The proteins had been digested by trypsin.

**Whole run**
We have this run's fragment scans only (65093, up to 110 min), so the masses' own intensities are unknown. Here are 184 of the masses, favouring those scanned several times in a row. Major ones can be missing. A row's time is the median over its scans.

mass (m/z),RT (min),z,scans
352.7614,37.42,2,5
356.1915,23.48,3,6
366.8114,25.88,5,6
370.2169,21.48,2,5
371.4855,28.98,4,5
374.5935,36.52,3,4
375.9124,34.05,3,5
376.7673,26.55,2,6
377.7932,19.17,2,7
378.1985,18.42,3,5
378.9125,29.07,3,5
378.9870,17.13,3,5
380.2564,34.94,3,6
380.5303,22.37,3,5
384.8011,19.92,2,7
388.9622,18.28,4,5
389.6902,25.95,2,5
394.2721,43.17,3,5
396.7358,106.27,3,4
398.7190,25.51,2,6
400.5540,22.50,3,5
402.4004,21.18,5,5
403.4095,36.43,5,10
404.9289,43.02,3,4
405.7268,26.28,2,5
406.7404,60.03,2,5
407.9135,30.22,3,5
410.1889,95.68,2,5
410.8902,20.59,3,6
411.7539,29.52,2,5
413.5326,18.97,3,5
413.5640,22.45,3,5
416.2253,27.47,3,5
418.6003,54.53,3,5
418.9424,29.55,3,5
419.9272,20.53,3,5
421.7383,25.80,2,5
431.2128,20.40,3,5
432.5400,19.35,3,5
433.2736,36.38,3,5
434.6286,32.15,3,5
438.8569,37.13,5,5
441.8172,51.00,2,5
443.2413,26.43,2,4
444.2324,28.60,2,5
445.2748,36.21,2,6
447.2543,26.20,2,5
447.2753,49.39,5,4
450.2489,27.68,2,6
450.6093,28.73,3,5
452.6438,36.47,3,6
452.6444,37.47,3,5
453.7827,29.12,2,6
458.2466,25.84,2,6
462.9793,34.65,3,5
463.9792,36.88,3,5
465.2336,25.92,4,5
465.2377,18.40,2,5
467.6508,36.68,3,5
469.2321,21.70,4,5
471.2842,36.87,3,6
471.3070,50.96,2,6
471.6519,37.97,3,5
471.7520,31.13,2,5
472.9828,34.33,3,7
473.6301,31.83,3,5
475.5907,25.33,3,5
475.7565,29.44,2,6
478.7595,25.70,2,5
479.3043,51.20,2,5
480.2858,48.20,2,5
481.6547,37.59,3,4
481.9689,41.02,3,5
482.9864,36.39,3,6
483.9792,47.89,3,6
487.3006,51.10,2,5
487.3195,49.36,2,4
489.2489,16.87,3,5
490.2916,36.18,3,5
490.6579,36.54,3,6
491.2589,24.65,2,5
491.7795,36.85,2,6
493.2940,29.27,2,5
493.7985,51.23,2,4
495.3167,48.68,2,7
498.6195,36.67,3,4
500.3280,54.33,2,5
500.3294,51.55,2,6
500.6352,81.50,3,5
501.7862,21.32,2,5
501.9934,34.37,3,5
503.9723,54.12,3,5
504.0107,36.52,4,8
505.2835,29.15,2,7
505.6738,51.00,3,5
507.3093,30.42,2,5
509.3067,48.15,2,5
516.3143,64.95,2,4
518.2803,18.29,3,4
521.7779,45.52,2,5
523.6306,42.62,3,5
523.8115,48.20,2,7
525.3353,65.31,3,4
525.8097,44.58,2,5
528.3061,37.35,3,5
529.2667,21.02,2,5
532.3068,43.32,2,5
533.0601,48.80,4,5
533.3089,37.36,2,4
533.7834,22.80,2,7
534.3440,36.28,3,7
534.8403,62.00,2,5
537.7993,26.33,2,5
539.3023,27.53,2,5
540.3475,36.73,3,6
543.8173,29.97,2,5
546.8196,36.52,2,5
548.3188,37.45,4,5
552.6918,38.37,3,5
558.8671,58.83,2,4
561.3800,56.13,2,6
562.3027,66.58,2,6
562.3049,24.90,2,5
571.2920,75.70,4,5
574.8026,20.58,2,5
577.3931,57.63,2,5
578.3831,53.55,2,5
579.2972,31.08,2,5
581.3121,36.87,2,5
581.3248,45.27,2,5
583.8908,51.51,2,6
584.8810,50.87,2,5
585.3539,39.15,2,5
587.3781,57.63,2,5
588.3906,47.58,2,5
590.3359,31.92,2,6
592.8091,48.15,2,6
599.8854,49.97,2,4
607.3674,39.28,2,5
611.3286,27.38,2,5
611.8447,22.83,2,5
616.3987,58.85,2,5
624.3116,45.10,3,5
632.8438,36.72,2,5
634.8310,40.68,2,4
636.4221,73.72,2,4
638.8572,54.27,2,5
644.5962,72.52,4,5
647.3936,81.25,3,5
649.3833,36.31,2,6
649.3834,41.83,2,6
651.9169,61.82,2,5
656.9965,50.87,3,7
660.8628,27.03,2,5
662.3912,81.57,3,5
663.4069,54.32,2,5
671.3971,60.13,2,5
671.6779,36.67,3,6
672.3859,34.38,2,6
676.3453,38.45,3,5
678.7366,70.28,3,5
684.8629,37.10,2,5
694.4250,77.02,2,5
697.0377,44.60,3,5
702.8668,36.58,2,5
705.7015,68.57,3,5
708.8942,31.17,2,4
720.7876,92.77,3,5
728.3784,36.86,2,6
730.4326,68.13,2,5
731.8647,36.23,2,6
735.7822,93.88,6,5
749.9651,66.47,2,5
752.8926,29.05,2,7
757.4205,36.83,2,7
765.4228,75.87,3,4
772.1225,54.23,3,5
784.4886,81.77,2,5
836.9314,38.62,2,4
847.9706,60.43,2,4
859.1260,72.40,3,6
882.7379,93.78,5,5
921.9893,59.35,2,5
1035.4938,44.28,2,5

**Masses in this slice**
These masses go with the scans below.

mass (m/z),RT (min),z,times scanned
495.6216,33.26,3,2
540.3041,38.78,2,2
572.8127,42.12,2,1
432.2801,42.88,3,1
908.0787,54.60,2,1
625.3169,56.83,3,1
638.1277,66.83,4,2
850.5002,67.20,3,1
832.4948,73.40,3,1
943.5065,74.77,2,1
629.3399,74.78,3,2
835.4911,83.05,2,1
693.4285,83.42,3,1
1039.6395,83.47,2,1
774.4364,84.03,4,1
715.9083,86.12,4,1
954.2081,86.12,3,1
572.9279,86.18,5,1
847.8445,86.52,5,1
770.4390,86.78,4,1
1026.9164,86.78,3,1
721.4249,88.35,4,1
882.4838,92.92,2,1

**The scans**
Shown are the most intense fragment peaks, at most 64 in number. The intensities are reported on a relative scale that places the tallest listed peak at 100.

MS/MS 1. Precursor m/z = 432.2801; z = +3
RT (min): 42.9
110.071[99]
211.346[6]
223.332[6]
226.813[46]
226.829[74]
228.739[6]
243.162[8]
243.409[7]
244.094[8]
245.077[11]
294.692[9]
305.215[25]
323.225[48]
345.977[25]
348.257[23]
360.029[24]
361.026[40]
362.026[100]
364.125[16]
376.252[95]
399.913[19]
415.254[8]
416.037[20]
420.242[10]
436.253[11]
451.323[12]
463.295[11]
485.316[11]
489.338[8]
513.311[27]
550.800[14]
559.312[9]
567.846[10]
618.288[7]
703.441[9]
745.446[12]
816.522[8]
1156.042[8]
Candidates: not identified

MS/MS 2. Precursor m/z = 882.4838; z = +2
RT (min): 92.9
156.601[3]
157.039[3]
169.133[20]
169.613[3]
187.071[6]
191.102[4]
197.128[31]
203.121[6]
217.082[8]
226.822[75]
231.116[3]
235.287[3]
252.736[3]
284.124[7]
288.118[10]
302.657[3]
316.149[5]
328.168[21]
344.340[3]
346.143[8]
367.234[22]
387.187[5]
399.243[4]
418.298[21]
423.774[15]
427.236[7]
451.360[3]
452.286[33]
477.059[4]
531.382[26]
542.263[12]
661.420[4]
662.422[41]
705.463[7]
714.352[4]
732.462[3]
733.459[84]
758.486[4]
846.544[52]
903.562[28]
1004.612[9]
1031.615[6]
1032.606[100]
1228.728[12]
Candidates:
1. (tmtpro)-LLMAIGEPVMVDTA (confidence 99%)
Peak identities: 169.13 int PV-CO, 187.07 int GE, 191.10 y2, 197.13 int PV, 203.12 int VM-CO, 217.08 int DT, 231.12 int VM, 284.12 int GEP, 288.12 y3-H2O, 316.15 int VDT, 328.17 int PVM, 346.14 int MVD, 387.19 y4-H2O, 418.30 b1, 427.24 int PVMV, 531.38 b2, 542.26 int PVMVD, 662.42 b3, 705.46 a4, 714.35 y7-H2O, 733.46 b4, 846.54 b5, 903.56 b6, 1004.61 a7, 1032.61 b7, 1228.73 b9

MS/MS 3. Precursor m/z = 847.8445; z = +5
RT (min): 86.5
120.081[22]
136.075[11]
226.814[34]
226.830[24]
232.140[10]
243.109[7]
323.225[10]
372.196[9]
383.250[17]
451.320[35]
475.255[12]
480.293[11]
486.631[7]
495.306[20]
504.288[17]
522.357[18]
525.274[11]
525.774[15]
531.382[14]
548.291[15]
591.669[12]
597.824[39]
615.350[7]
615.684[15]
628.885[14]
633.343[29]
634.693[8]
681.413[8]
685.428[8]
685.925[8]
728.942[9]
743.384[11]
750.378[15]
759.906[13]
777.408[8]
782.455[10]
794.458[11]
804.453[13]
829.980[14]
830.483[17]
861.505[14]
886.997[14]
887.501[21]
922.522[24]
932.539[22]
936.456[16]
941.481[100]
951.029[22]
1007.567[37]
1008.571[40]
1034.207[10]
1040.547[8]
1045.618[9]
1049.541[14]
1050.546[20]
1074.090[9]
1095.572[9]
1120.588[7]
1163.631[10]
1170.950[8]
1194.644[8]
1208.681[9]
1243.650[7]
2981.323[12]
Candidates:
1. (tmtpro)-HDK(tmtpro)PGILSMANAGPNTNGSQFFVTTVPTPWLDGR as its M+1 isotope (confidence 55%)
2. (tmtpro)-HDK(tmtpro)PGILSMANAGPNTN(deam)GSQFFVTTVPTPWLDGR (confidence 30%)
3. (tmtpro)-HDK(tmtpro)PGILSMANAGPN(deam)TNGSQFFVTTVPTPWLDGR (confidence 5%)
Either deamidation, or the instrument picked a heavier isotope.
Peak identities, assuming the first: 120.08 imm(F), 232.14 y2, 243.11 int NAG, 372.20 y6++, 495.31 b3++, 591.67 b11+++, 615.35 b12+++, 615.68 b12+++ M+1, 628.89 b6++, 685.43 b7++, 685.93 b7++ M+1, 728.94 b8++, 743.38 y6, 794.46 b9++, 829.98 b10++, 830.48 b10++ M+1, 887.00 b11++, 887.50 b11++ M+1, 922.52 b12++, 941.48 y8, 951.03 b13++, 1040.55 y9

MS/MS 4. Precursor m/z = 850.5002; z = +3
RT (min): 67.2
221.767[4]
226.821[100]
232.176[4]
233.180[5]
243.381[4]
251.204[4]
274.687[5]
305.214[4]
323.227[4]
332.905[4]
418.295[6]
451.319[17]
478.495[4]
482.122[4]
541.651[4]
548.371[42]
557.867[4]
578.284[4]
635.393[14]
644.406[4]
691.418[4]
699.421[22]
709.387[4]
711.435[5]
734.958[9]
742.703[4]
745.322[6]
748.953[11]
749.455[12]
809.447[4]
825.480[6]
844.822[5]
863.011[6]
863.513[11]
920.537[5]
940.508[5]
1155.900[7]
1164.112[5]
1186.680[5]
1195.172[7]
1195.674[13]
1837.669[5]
Candidates:
1. (tmtpro)-IK(tmtpro)QYQQVIDNYPK(tmtpro) (confidence 99%)
Peak identities: 274.69 y2++, 305.21 intact tag, 418.30 b1, 451.32 y1, 548.37 y2, 635.39 b5++, 699.42 b6++, 711.44 y3, 748.95 b7++, 749.46 b7++ M+1, 825.48 y4, 844.82 parent-NH3+++, 863.01 b9++, 863.51 b9++ M+1, 940.51 y5

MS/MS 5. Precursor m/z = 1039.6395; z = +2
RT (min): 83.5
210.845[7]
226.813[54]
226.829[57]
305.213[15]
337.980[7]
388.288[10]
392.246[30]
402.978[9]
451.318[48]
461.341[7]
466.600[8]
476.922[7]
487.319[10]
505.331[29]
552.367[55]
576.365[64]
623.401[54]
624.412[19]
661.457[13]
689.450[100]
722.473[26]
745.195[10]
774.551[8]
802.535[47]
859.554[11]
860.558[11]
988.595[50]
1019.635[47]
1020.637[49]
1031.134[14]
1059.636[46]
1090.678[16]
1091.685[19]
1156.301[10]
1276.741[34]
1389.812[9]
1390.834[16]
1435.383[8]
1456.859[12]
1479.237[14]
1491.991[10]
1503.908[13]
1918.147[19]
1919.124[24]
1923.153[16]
Candidates:
1. (tmtpro)-SIALIGEAPSIVATK(tmtpro) (confidence 99%)
Peak identities: 305.21 intact tag, 392.25 b1, 451.32 y1, 487.32 b2-H2O, 505.33 b2, 552.37 y2, 576.37 b3, 623.40 y3, 661.46 a4, 689.45 b4, 722.47 y4, 802.54 b5, 859.55 b6, 860.56 b6 M+1, 988.60 b7, 1019.64 y7, 1020.64 y7 M+1, 1031.13 parent-NH3++, 1059.64 b8, 1090.68 y8, 1091.69 y8 M+1, 1276.74 y10, 1389.81 y11

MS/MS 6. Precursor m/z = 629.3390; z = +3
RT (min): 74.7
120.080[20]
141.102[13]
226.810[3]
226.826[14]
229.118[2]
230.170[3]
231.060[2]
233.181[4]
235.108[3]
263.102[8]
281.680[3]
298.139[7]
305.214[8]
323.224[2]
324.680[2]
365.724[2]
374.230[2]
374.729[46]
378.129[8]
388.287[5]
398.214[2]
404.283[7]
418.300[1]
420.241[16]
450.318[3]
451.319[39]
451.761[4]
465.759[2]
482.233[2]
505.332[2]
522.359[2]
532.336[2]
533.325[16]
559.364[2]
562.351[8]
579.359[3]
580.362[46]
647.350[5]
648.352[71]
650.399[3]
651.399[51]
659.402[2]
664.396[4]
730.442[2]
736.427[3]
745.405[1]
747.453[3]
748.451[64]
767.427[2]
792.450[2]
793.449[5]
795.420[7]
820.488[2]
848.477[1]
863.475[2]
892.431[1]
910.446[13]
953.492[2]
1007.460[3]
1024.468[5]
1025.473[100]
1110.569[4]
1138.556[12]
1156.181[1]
Candidates:
1. (tmtpro)-DLDFDDLPAEK(tmtpro) (confidence 99%)
Peak identities: 120.08 imm(F), 229.12 int LD, 231.06 int DD, 235.11 int DF-CO, 263.10 int DF, 281.68 y2-H2O++, 298.14 int PAE, 305.21 intact tag, 365.72 y4-H2O++, 374.73 y4++, 378.13 int DFD, 420.24 b1, 451.32 y1, 505.33 a2, 533.33 b2, 562.35 y2-H2O, 580.36 y2, 648.35 b3, 651.40 y3, 730.44 y4-H2O, 748.45 y4, 767.43 a4, 795.42 b4, 892.43 b5-H2O, 910.45 b5, 1007.46 b6-H2O, 1025.47 b6, 1110.57 a7, 1138.56 b7

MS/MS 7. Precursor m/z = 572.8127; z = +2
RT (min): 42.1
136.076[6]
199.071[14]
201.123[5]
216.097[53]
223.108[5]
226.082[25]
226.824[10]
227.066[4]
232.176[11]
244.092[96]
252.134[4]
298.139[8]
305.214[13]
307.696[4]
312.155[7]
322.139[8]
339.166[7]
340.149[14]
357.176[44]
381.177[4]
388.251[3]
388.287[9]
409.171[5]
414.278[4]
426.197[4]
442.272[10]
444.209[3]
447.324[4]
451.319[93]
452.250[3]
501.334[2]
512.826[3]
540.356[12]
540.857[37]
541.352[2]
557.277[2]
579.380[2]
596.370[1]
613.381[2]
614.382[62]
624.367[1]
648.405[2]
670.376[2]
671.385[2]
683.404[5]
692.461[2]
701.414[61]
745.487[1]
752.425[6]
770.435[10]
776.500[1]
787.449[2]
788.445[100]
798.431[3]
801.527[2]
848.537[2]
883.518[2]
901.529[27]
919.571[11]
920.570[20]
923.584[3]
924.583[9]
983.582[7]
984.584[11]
Candidates:
1. NELSSYK(tmtpro) (confidence 99%)
Peak identities: 136.08 imm(Y), 201.12 int LS, 216.10 a2, 226.08 b2-H2O, 227.07 b2-NH3, 244.09 b2, 305.21 intact tag, 339.17 b3-H2O, 340.15 b3-NH3, 357.18 b3, 426.20 b4-H2O, 444.21 b4, 451.32 y1, 596.37 y2-H2O, 614.38 y2, 683.40 y3-H2O, 701.41 y3, 770.44 y4-H2O, 788.45 y4, 883.52 y5-H2O, 901.53 y5

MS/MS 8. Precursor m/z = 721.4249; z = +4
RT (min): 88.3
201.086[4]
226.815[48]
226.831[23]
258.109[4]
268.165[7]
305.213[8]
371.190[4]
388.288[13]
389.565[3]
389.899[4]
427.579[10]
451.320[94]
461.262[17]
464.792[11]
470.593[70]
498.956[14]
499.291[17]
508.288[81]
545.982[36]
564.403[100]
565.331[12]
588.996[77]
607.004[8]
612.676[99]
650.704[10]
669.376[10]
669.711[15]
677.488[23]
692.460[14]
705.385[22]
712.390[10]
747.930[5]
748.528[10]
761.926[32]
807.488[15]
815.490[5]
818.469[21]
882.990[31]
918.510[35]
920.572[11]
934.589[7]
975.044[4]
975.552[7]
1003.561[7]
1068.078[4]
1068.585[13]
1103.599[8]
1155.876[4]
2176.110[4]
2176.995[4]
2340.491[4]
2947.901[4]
Candidates:
1. (tmtpro)-EHYK(tmtpro)NELIEALGEAILK(tmtpro) (confidence 99%)
Peak identities: 201.09 int EA, 258.11 int GEA, 305.21 intact tag, 371.19 int EALG, 389.57 b4+++, 389.90 b4+++ M+1, 427.58 b5+++, 451.32 y1, 470.59 b6+++, 508.29 b7+++, 545.98 b8+++, 564.40 y2, 589.00 b9+++, 612.68 b10+++, 669.38 b12+++, 669.71 b12+++ M+1, 677.49 y3, 705.39 b6++, 712.39 b13+++, 748.53 y4, 761.93 b7++, 818.47 b8++, 882.99 b9++, 918.51 b10++, 934.59 y6, 975.04 b11++, 975.55 b11++ M+1, 1003.56 b12++, 1068.08 b13++, 1103.60 b14++

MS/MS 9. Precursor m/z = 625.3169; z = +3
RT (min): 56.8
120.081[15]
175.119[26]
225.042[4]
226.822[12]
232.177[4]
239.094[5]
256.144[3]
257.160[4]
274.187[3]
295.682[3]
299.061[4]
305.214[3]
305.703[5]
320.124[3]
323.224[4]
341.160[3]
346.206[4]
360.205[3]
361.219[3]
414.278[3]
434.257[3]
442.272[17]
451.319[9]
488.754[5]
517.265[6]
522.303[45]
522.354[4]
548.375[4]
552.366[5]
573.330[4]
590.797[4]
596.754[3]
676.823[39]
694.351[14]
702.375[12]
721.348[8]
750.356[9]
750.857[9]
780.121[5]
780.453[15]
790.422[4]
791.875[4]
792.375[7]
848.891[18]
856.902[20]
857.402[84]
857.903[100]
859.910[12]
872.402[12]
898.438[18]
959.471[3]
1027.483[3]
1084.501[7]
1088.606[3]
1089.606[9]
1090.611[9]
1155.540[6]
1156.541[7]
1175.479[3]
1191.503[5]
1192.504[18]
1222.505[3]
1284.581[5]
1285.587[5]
Candidates:
1. (tmtpro)-EREAGEGFGDFTVR (confidence 99%)
Peak identities: 120.08 imm(F), 175.12 y1, 257.16 y2-NH3, 274.19 y2, 295.68 b2++, 305.21 intact tag, 320.12 int FGD, 360.21 b3++, 434.26 b1, 488.75 b6++, 517.27 b7++, 522.30 y4, 573.33 b2-NH3, 590.80 b8++, 676.82 b10++, 694.35 y6, 702.38 b3-NH3, 750.36 b11++, 750.86 b11++ M+1, 791.88 b12-H2O++, 792.38 b12-H2O++ M+1, 898.44 y8, 959.47 b6-NH3, 1027.48 y9, 1084.50 y10, 1155.54 y11, 1156.54 y11 M+1, 1284.58 y12, 1285.59 y12 M+1

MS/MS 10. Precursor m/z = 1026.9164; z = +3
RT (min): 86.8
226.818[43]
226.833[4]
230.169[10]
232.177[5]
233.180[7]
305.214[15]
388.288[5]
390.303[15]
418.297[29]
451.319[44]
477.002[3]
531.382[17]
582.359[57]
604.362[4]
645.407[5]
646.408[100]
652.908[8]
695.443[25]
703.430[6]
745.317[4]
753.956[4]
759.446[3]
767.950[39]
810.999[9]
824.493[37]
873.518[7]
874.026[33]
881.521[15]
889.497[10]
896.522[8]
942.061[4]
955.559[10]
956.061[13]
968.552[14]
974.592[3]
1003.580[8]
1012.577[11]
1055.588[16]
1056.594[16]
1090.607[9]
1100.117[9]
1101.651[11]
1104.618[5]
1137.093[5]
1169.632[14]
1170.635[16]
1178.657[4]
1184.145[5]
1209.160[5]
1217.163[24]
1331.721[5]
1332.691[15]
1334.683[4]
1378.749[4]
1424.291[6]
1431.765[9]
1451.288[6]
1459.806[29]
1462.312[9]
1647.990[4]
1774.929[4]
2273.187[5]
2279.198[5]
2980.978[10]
Candidates:
1. (tmtpro)-ILDPEK(tmtpro)TEIVYNSSWIMK(tmtpro) (confidence 99%)
Peak identities: 305.21 intact tag, 390.30 a1, 418.30 b1, 451.32 y1, 531.38 b2, 582.36 y2, 646.41 b3, 652.91 b6++, 695.44 y3, 703.43 b7++, 767.95 b8++, 824.49 b9++, 874.03 b10++, 881.52 y4, 889.50 int PEK(tmtpro)TE, 955.56 b11++, 956.06 b11++ M+1, 968.55 y5, 1003.58 b12-H2O++, 1012.58 b12++, 1055.59 y6, 1056.59 y6 M+1, 1090.61 b14-H2O++, 1169.63 y7, 1170.64 y7 M+1, 1184.15 b15-NH3++, 1217.16 y15++, 1332.69 y8, 1431.77 y9, 1647.99 b9, 1774.93 y12

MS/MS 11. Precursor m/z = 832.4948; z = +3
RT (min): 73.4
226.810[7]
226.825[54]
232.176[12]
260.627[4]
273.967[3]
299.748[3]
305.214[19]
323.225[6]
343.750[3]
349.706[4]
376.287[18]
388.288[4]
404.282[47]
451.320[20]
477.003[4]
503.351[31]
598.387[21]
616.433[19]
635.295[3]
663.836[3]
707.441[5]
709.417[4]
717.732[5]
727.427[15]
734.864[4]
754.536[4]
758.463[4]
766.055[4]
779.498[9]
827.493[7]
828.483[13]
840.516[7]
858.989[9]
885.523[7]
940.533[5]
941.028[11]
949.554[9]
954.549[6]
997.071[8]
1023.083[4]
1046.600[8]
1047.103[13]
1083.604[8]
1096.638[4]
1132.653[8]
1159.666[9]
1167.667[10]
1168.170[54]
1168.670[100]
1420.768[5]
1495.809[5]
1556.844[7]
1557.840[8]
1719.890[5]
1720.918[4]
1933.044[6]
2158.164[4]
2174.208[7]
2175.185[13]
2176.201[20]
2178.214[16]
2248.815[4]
Candidates:
1. (tmtpro)-VVLYGSGK(tmtpro)ENIEFK(tmtpro) (confidence 99%)
Peak identities: 305.21 intact tag, 376.29 a1, 404.28 b1, 451.32 y1, 503.35 b2, 598.39 y2, 616.43 b3, 709.42 y3-H2O, 727.43 y3, 758.46 y7++, 779.50 b4, 828.48 b10++, 840.52 y4, 858.99 y10++, 940.53 y11++, 941.03 b12-NH3++, 949.55 b12++, 954.55 y5, 997.07 y12++, 1023.08 b13++, 1046.60 y13++, 1047.10 y13++ M+1, 1083.60 y6

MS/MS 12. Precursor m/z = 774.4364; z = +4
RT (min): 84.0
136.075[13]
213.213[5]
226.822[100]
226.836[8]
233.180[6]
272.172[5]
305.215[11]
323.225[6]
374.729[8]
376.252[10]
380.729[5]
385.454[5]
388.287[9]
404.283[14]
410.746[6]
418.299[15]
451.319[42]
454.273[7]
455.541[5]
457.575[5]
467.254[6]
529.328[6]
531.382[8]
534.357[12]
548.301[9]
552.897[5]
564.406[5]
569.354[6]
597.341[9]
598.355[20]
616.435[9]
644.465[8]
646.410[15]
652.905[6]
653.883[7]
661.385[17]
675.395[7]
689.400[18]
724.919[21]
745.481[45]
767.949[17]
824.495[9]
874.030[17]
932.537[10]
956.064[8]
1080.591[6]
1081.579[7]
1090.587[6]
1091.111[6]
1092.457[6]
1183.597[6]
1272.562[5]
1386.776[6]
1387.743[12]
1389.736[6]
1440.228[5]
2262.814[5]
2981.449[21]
Compared with scan 10, this peptide measures about 15.99 Da heavier. Recurring here: that scan's b1, b2, b3, b6++, b8++, b9++, b10++ and y1. Shifted by that mass: that scan's y2 to 598.36.
Candidates:
1. (tmtpro)-ILDPEK(tmtpro)TEIVYNSSWIM(ox)K(tmtpro) (confidence 99%)
Peak identities: 136.08 imm(Y), 305.22 intact tag, 418.30 b1, 451.32 y1, 531.38 b2, 534.36 y2-CH4SO, 598.36 y2, 646.41 b3, 652.91 b6++, 767.95 b8++, 824.50 b9++, 874.03 b10++, 1091.11 b14-NH3++

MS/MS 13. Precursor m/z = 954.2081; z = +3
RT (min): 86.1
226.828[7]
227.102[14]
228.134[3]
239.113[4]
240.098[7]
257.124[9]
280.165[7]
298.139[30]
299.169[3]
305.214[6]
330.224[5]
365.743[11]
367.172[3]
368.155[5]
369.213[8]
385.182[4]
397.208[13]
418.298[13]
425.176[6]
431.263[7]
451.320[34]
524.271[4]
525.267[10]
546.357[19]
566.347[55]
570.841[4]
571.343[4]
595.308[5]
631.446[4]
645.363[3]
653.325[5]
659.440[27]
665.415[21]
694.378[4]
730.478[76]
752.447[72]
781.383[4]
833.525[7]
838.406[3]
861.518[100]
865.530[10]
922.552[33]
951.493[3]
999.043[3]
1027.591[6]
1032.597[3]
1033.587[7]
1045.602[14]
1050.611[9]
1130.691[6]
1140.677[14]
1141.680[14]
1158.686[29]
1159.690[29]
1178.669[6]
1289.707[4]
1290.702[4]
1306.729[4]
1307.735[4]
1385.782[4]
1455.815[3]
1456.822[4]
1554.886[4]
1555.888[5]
Candidates:
1. (tmtpro)-LQLAMPSLPEAVQQQGISVDK(tmtpro) (confidence 99%)
Peak identities: 227.10 int PE, 228.13 int VQ, 257.12 int QQ, 298.14 int PEA, 299.17 int AVQ, 305.21 intact tag, 385.18 int QQQ, 397.21 int PEAV, 418.30 b1, 451.32 y1, 524.27 int PSLPE, 525.27 int PEAVQ, 546.36 b2, 566.35 y2, 595.31 int PSLPEA, 631.45 a3, 653.33 int PEAVQQ, 659.44 b3, 665.42 y3, 730.48 b4, 752.45 y4, 833.53 a5, 861.52 b5, 865.53 y5, 922.55 y6, 1027.59 b7-H2O, 1032.60 y7-H2O, 1033.59 y7-NH3, 1045.60 b7, 1050.61 y7, 1130.69 a8, 1140.68 b8-H2O, 1141.68 b8-H2O M+1, 1158.69 b8, 1159.69 b8 M+1, 1178.67 y8, 1289.71 y9-NH3, 1290.70 y9-NH3 M+1, 1306.73 y9, 1307.74 y9 M+1, 1455.82 b11, 1456.82 b11 M+1, 1554.89 b12, 1555.89 b12 M+1

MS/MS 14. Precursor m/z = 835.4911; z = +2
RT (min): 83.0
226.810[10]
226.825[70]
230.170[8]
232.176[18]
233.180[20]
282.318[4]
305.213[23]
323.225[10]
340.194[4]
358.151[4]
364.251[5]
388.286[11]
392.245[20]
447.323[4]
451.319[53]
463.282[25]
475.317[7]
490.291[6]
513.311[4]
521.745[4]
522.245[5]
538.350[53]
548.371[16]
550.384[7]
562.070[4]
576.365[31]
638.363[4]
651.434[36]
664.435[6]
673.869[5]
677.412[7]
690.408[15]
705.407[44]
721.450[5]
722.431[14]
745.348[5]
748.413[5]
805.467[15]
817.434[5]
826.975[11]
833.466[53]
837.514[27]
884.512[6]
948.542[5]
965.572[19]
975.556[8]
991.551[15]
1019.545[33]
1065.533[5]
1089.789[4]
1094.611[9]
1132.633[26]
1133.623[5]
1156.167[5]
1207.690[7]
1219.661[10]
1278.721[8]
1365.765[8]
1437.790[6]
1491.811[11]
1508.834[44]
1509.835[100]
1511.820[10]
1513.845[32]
Candidates:
1. (tmtpro)-SALEQWLSK(tmtpro) (confidence 99%)
Peak identities: 305.21 intact tag, 364.25 a1, 392.25 b1, 451.32 y1, 463.28 b2, 538.35 y2, 548.37 a3, 576.37 b3, 651.43 y3, 677.41 a4, 705.41 b4, 805.47 a5, 826.98 parent-NH3++, 833.47 b5, 837.51 y4, 948.54 y5-NH3, 965.57 y5, 991.55 a6, 1019.55 b6, 1094.61 y6, 1132.63 b7, 1207.69 y7, 1219.66 b8

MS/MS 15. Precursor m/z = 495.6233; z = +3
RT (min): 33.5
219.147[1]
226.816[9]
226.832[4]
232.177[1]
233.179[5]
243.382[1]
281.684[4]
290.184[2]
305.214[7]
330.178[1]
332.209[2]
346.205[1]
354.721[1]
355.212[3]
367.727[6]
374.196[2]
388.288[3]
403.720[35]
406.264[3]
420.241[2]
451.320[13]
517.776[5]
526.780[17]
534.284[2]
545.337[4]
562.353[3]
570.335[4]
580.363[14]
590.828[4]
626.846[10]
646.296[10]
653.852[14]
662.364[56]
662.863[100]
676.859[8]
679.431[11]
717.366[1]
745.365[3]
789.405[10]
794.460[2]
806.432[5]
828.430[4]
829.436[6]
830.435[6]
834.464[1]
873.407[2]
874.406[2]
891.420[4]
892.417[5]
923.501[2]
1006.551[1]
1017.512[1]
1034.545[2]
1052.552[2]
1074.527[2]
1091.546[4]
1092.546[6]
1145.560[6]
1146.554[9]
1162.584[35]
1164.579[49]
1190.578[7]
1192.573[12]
Candidates:
1. (tmtpro)-TREDVEK(tmtpro) (confidence 99%)
Peak identities: 281.68 b2++, 305.21 intact tag, 346.21 b3++, 403.72 b4++, 406.26 b1, 451.32 y1, 517.78 b6++, 545.34 b2-NH3, 562.35 y2-H2O, 580.36 y2, 679.43 y3, 789.41 b4-NH3, 794.46 y4, 806.43 b4, 923.50 y5, 1006.55 a6, 1017.51 b6-NH3, 1034.55 b6

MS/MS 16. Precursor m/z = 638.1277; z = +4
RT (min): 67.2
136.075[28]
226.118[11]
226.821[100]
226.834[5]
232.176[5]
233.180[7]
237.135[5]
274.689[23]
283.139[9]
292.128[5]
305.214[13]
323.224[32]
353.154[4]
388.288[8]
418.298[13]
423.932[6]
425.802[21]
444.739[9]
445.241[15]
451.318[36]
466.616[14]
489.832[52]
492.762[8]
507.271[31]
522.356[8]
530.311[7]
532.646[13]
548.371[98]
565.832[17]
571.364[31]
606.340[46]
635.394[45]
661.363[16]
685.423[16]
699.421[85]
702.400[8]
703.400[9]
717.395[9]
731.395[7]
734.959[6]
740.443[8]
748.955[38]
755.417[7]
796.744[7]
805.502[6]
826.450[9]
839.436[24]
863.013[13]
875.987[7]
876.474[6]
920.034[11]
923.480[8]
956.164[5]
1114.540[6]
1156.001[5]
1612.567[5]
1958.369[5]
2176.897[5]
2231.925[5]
Same neutral mass as scan 4, in a different charge state and at about the same time. Shared peaks include scan 4's b1, b5++, b6++, b7++, b9++, y1, y2 and y2++.
Candidates:
1. (tmtpro)-IK(tmtpro)QYQQVIDNYPK(tmtpro) (confidence 99%)
Peak identities: 136.08 imm(Y), 274.69 y2++, 292.13 int QY, 305.21 intact tag, 418.30 b1, 425.80 b2++, 451.32 y1, 489.83 b3++, 548.37 y2, 571.36 b4++, 635.39 b5++, 699.42 b6++, 740.44 b7-NH3++, 748.96 b7++, 805.50 b8++, 863.01 b9++, 920.03 b10++, 923.48 y5-NH3

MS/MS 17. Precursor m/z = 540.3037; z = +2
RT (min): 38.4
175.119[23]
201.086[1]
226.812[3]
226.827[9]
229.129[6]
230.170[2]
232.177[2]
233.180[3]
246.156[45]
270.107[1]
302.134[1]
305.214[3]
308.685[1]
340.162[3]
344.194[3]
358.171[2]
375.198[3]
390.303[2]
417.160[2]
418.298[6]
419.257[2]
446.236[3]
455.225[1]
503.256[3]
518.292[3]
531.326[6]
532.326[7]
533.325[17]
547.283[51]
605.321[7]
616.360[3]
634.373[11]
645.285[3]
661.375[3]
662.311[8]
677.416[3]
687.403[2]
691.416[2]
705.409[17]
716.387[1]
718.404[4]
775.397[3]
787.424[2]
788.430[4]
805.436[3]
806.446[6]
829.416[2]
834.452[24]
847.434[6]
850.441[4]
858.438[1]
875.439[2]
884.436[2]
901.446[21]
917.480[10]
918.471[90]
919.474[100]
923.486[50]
Candidates:
1. (tmtpro)-LDTAEAR (confidence 99%)
Peak identities: 175.12 y1, 229.13 y2-NH3, 246.16 y2, 302.13 int TAE, 305.21 intact tag, 358.17 y3-NH3, 375.20 y3, 390.30 a1, 417.16 int DTAE, 418.30 b1, 446.24 y4, 533.33 b2, 547.28 y5, 616.36 b3-H2O, 634.37 b3, 645.29 y6-NH3, 662.31 y6, 677.42 a4, 687.40 b4-H2O, 705.41 b4, 834.45 b5
Likely also present: (tmtpro)-NEGISVR/2 at m/z 539.81, with 531.33 y5, 605.32 b3, 718.40 b4, 805.44 b5

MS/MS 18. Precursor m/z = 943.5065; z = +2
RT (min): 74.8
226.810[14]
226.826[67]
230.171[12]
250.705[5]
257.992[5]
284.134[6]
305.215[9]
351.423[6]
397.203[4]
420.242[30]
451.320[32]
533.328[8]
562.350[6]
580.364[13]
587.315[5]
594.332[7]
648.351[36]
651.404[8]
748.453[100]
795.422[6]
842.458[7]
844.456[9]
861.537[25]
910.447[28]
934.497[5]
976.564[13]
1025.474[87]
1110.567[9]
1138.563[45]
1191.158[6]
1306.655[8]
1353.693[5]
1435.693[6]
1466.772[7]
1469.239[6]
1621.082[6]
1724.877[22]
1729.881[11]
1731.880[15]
The same neutral mass as scan 6, in a different charge state and at about the same time. Recurring here: that scan's b4, b5, b6, b7, y1, y2, y3 and y4.
Candidates:
1. (tmtpro)-DLDFDDLPAEK(tmtpro) (confidence 99%)
Peak identities: 305.22 intact tag, 420.24 b1, 451.32 y1, 533.33 b2, 562.35 y2-H2O, 580.36 y2, 648.35 b3, 651.40 y3, 748.45 y4, 795.42 b4, 861.54 y5, 910.45 b5, 934.50 parent-H2O++, 976.56 y6, 1025.47 b6, 1110.57 a7, 1138.56 b7, 1306.66 b9, 1353.69 y9, 1435.69 b10, 1466.77 y10

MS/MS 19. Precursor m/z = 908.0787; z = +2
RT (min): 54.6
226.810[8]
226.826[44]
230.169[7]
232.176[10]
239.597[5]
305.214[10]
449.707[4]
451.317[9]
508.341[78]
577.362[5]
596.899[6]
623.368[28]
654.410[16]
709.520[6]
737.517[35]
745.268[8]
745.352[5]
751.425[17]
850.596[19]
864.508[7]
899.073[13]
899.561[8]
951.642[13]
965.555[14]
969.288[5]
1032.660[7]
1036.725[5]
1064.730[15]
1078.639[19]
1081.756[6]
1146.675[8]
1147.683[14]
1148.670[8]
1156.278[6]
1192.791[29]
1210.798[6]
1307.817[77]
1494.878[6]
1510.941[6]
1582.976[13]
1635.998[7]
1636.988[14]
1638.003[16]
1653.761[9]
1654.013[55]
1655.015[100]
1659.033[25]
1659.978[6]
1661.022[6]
Candidates:
1. (tmtpro)-K(tmtpro)ITLQN(deam)GK(tmtpro) (confidence 99%)
Peak identities: 305.21 intact tag, 451.32 y1, 508.34 y2, 596.90 b5++, 623.37 y3, 654.41 b6++, 709.52 a1, 737.52 b1, 751.43 y4, 850.60 b2, 864.51 y5, 899.07 parent-H2O++, 899.56 parent-NH3++, 951.64 b3, 965.56 y6, 1064.73 b4, 1078.64 y7, 1192.79 b5, 1307.82 b6

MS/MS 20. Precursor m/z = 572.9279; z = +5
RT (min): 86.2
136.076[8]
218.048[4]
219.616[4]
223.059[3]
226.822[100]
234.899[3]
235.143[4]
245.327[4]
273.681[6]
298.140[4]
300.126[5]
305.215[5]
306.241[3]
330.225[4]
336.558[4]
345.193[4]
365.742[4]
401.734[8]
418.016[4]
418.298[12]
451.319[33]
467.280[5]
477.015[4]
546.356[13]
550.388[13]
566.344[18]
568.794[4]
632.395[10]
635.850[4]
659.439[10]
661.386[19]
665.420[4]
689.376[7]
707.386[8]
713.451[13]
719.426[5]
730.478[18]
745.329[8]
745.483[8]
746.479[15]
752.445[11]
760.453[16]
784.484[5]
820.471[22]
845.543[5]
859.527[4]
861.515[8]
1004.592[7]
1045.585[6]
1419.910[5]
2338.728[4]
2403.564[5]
Same neutral mass as scan 13, at another charge and at about the same time. Shared peaks include scan 13's b2, b3, b4, b5, y1, y2, y3 and y4.
Candidates:
1. (tmtpro)-LQLAMPSLPEAVQQQGISVDK(tmtpro) (confidence 99%)
Peak identities: 298.14 int PEA, 305.22 intact tag, 418.30 b1, 451.32 y1, 546.36 b2, 566.34 y2, 659.44 b3, 665.42 y3, 713.45 b4-NH3, 730.48 b4, 752.45 y4, 861.52 b5

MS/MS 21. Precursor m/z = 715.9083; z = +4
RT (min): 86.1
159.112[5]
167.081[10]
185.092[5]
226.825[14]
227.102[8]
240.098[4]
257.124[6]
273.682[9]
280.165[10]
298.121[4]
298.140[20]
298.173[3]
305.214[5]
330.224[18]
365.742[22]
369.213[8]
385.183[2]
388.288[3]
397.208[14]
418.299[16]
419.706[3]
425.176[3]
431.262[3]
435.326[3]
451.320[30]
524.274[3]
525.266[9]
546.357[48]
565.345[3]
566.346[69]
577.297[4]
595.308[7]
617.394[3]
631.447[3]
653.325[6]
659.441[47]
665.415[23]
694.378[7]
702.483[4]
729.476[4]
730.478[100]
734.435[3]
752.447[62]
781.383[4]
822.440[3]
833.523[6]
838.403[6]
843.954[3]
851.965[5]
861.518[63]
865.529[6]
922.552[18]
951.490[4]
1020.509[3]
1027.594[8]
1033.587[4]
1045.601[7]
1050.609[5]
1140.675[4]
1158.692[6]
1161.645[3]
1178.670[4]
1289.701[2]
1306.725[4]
The same neutral mass as scan 20, in a different charge state and at about the same time. Recurring here: scan 20's b2, b3, b4, b5, y1, y2, y3 and y4.
Candidates:
1. (tmtpro)-LQLAMPSLPEAVQQQGISVDK(tmtpro) (confidence 99%)
Peak identities: 167.08 int PS-H2O, 185.09 int PS, 227.10 int PE, 257.12 int QQ, 298.14 int PEA, 305.21 intact tag, 385.18 int QQQ, 397.21 int PEAV, 418.30 b1, 451.32 y1, 524.27 int PSLPE, 525.27 int PEAVQ, 546.36 b2, 566.35 y2, 595.31 int PSLPEA, 631.45 a3, 653.33 int PEAVQQ, 659.44 b3, 665.42 y3, 702.48 a4, 730.48 b4, 734.44 y4-H2O, 752.45 y4, 833.52 a5, 851.97 y13++, 861.52 b5, 865.53 y5, 922.55 y6, 1027.59 b7-H2O, 1033.59 y7-NH3, 1045.60 b7, 1050.61 y7, 1140.68 b8-H2O, 1158.69 b8, 1161.65 y8-NH3, 1178.67 y8, 1289.70 y9-NH3, 1306.73 y9

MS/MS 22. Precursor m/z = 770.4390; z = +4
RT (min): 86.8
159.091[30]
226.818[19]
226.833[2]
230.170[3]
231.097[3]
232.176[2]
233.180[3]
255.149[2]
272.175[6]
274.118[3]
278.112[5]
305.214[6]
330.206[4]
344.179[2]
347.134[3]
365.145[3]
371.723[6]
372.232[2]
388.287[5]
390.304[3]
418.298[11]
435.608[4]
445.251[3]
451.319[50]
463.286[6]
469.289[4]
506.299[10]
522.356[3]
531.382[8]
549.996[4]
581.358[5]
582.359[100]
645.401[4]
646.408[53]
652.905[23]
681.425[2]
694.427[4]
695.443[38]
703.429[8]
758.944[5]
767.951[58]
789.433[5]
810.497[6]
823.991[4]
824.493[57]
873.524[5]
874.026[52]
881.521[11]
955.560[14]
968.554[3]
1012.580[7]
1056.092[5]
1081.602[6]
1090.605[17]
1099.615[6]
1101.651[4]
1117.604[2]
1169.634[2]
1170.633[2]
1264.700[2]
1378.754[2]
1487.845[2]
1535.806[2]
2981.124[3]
The same neutral mass as scan 10, at another charge and at about the same time. Shared peaks include scan 10's b11++, b12++, y1, y2, y3, y4, y5 and y7.
Candidates:
1. (tmtpro)-ILDPEK(tmtpro)TEIVYNSSWIMK(tmtpro) (confidence 99%)
Peak identities: 159.09 imm(W), 231.10 int TE, 274.12 int SW, 278.11 int YN, 305.21 intact tag, 344.18 int TEI, 347.13 int YNS-H2O, 365.15 int YNS, 390.30 a1, 418.30 b1, 451.32 y1, 531.38 b2, 582.36 y2, 646.41 b3, 652.91 b6++, 694.43 b7-H2O++, 695.44 y3, 703.43 b7++, 758.94 b8-H2O++, 767.95 b8++, 824.49 b9++, 874.03 b10++, 881.52 y4, 955.56 b11++, 968.55 y5, 1012.58 b12++, 1056.09 b13++, 1090.61 b14-H2O++, 1099.62 b14++, 1169.63 y7, 1170.63 y7 M+1

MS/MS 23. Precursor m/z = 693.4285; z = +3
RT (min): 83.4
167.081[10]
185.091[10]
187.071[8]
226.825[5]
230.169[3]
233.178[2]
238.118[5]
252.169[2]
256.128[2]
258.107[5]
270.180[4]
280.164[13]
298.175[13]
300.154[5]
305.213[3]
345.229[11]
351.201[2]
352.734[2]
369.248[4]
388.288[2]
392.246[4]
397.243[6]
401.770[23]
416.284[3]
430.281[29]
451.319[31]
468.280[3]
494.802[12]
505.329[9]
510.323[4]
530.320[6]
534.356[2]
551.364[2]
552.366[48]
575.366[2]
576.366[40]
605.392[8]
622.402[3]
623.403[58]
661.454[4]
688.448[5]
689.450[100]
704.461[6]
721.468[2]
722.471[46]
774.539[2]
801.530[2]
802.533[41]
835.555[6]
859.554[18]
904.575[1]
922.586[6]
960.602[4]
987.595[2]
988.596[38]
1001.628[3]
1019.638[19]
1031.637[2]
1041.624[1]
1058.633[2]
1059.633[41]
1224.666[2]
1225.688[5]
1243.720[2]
The same neutral mass as scan 5, in a different charge state and at about the same time. The peaks in common include that scan's b6, b7, b8, y1, y2, y3, y4 and y7.
Candidates:
1. (tmtpro)-SIALIGEAPSIVATK(tmtpro) (confidence 99%)
Peak identities: 167.08 int PS-H2O, 185.09 int PS, 187.07 int GE, 238.12 int APS-H2O, 256.13 int APS, 258.11 int GEA, 280.16 int PSI-H2O, 298.18 int PSI, 300.15 int IGE, 305.21 intact tag, 352.73 y4-H2O++, 392.25 b1, 397.24 int PSIV, 451.32 y1, 468.28 int PSIVA, 505.33 b2, 510.32 y7++, 534.36 y2-H2O, 552.37 y2, 576.37 b3, 605.39 y3-H2O, 623.40 y3, 661.45 a4, 689.45 b4, 704.46 y4-H2O, 722.47 y4, 774.54 a5, 802.53 b5, 835.56 y5, 859.55 b6, 904.58 y6-H2O, 922.59 y6, 960.60 a7, 988.60 b7, 1001.63 y7-H2O, 1019.64 y7, 1031.64 a8, 1041.62 b8-H2O, 1059.63 b8, 1243.72 b10

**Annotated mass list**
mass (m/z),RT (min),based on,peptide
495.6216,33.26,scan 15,(tmtpro)-TREDVEK(tmtpro)
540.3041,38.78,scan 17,(tmtpro)-LDTAEAR
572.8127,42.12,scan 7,NELSSYK(tmtpro)
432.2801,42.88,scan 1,no label
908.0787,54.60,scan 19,(tmtpro)-K(tmtpro)ITLQN(deam)GK(tmtpro)
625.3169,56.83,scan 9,(tmtpro)-EREAGEGFGDFTVR
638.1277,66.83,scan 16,(tmtpro)-IK(tmtpro)QYQQVIDNYPK(tmtpro)
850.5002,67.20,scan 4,(tmtpro)-IK(tmtpro)QYQQVIDNYPK(tmtpro)
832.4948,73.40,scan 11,(tmtpro)-VVLYGSGK(tmtpro)ENIEFK(tmtpro)
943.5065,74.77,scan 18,(tmtpro)-DLDFDDLPAEK(tmtpro)
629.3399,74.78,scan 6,(tmtpro)-DLDFDDLPAEK(tmtpro)
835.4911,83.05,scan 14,(tmtpro)-SALEQWLSK(tmtpro)
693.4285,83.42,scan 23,(tmtpro)-SIALIGEAPSIVATK(tmtpro)
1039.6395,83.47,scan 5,(tmtpro)-SIALIGEAPSIVATK(tmtpro)
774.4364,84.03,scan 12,(tmtpro)-ILDPEK(tmtpro)TEIVYNSSWIM(ox)K(tmtpro)
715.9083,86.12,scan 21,(tmtpro)-LQLAMPSLPEAVQQQGISVDK(tmtpro)
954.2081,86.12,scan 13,(tmtpro)-LQLAMPSLPEAVQQQGISVDK(tmtpro)
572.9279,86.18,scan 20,(tmtpro)-LQLAMPSLPEAVQQQGISVDK(tmtpro)
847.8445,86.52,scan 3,(tmtpro)-HDK(tmtpro)PGILSMANAGPNTNGSQFFVTTVPTPWLDGR as its M+1 isotope (uncertain)
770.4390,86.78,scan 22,(tmtpro)-ILDPEK(tmtpro)TEIVYNSSWIMK(tmtpro)
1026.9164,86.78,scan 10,(tmtpro)-ILDPEK(tmtpro)TEIVYNSSWIMK(tmtpro)
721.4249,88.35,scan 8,(tmtpro)-EHYK(tmtpro)NELIEALGEAILK(tmtpro)
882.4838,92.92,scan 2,(tmtpro)-LLMAIGEPVMVDTA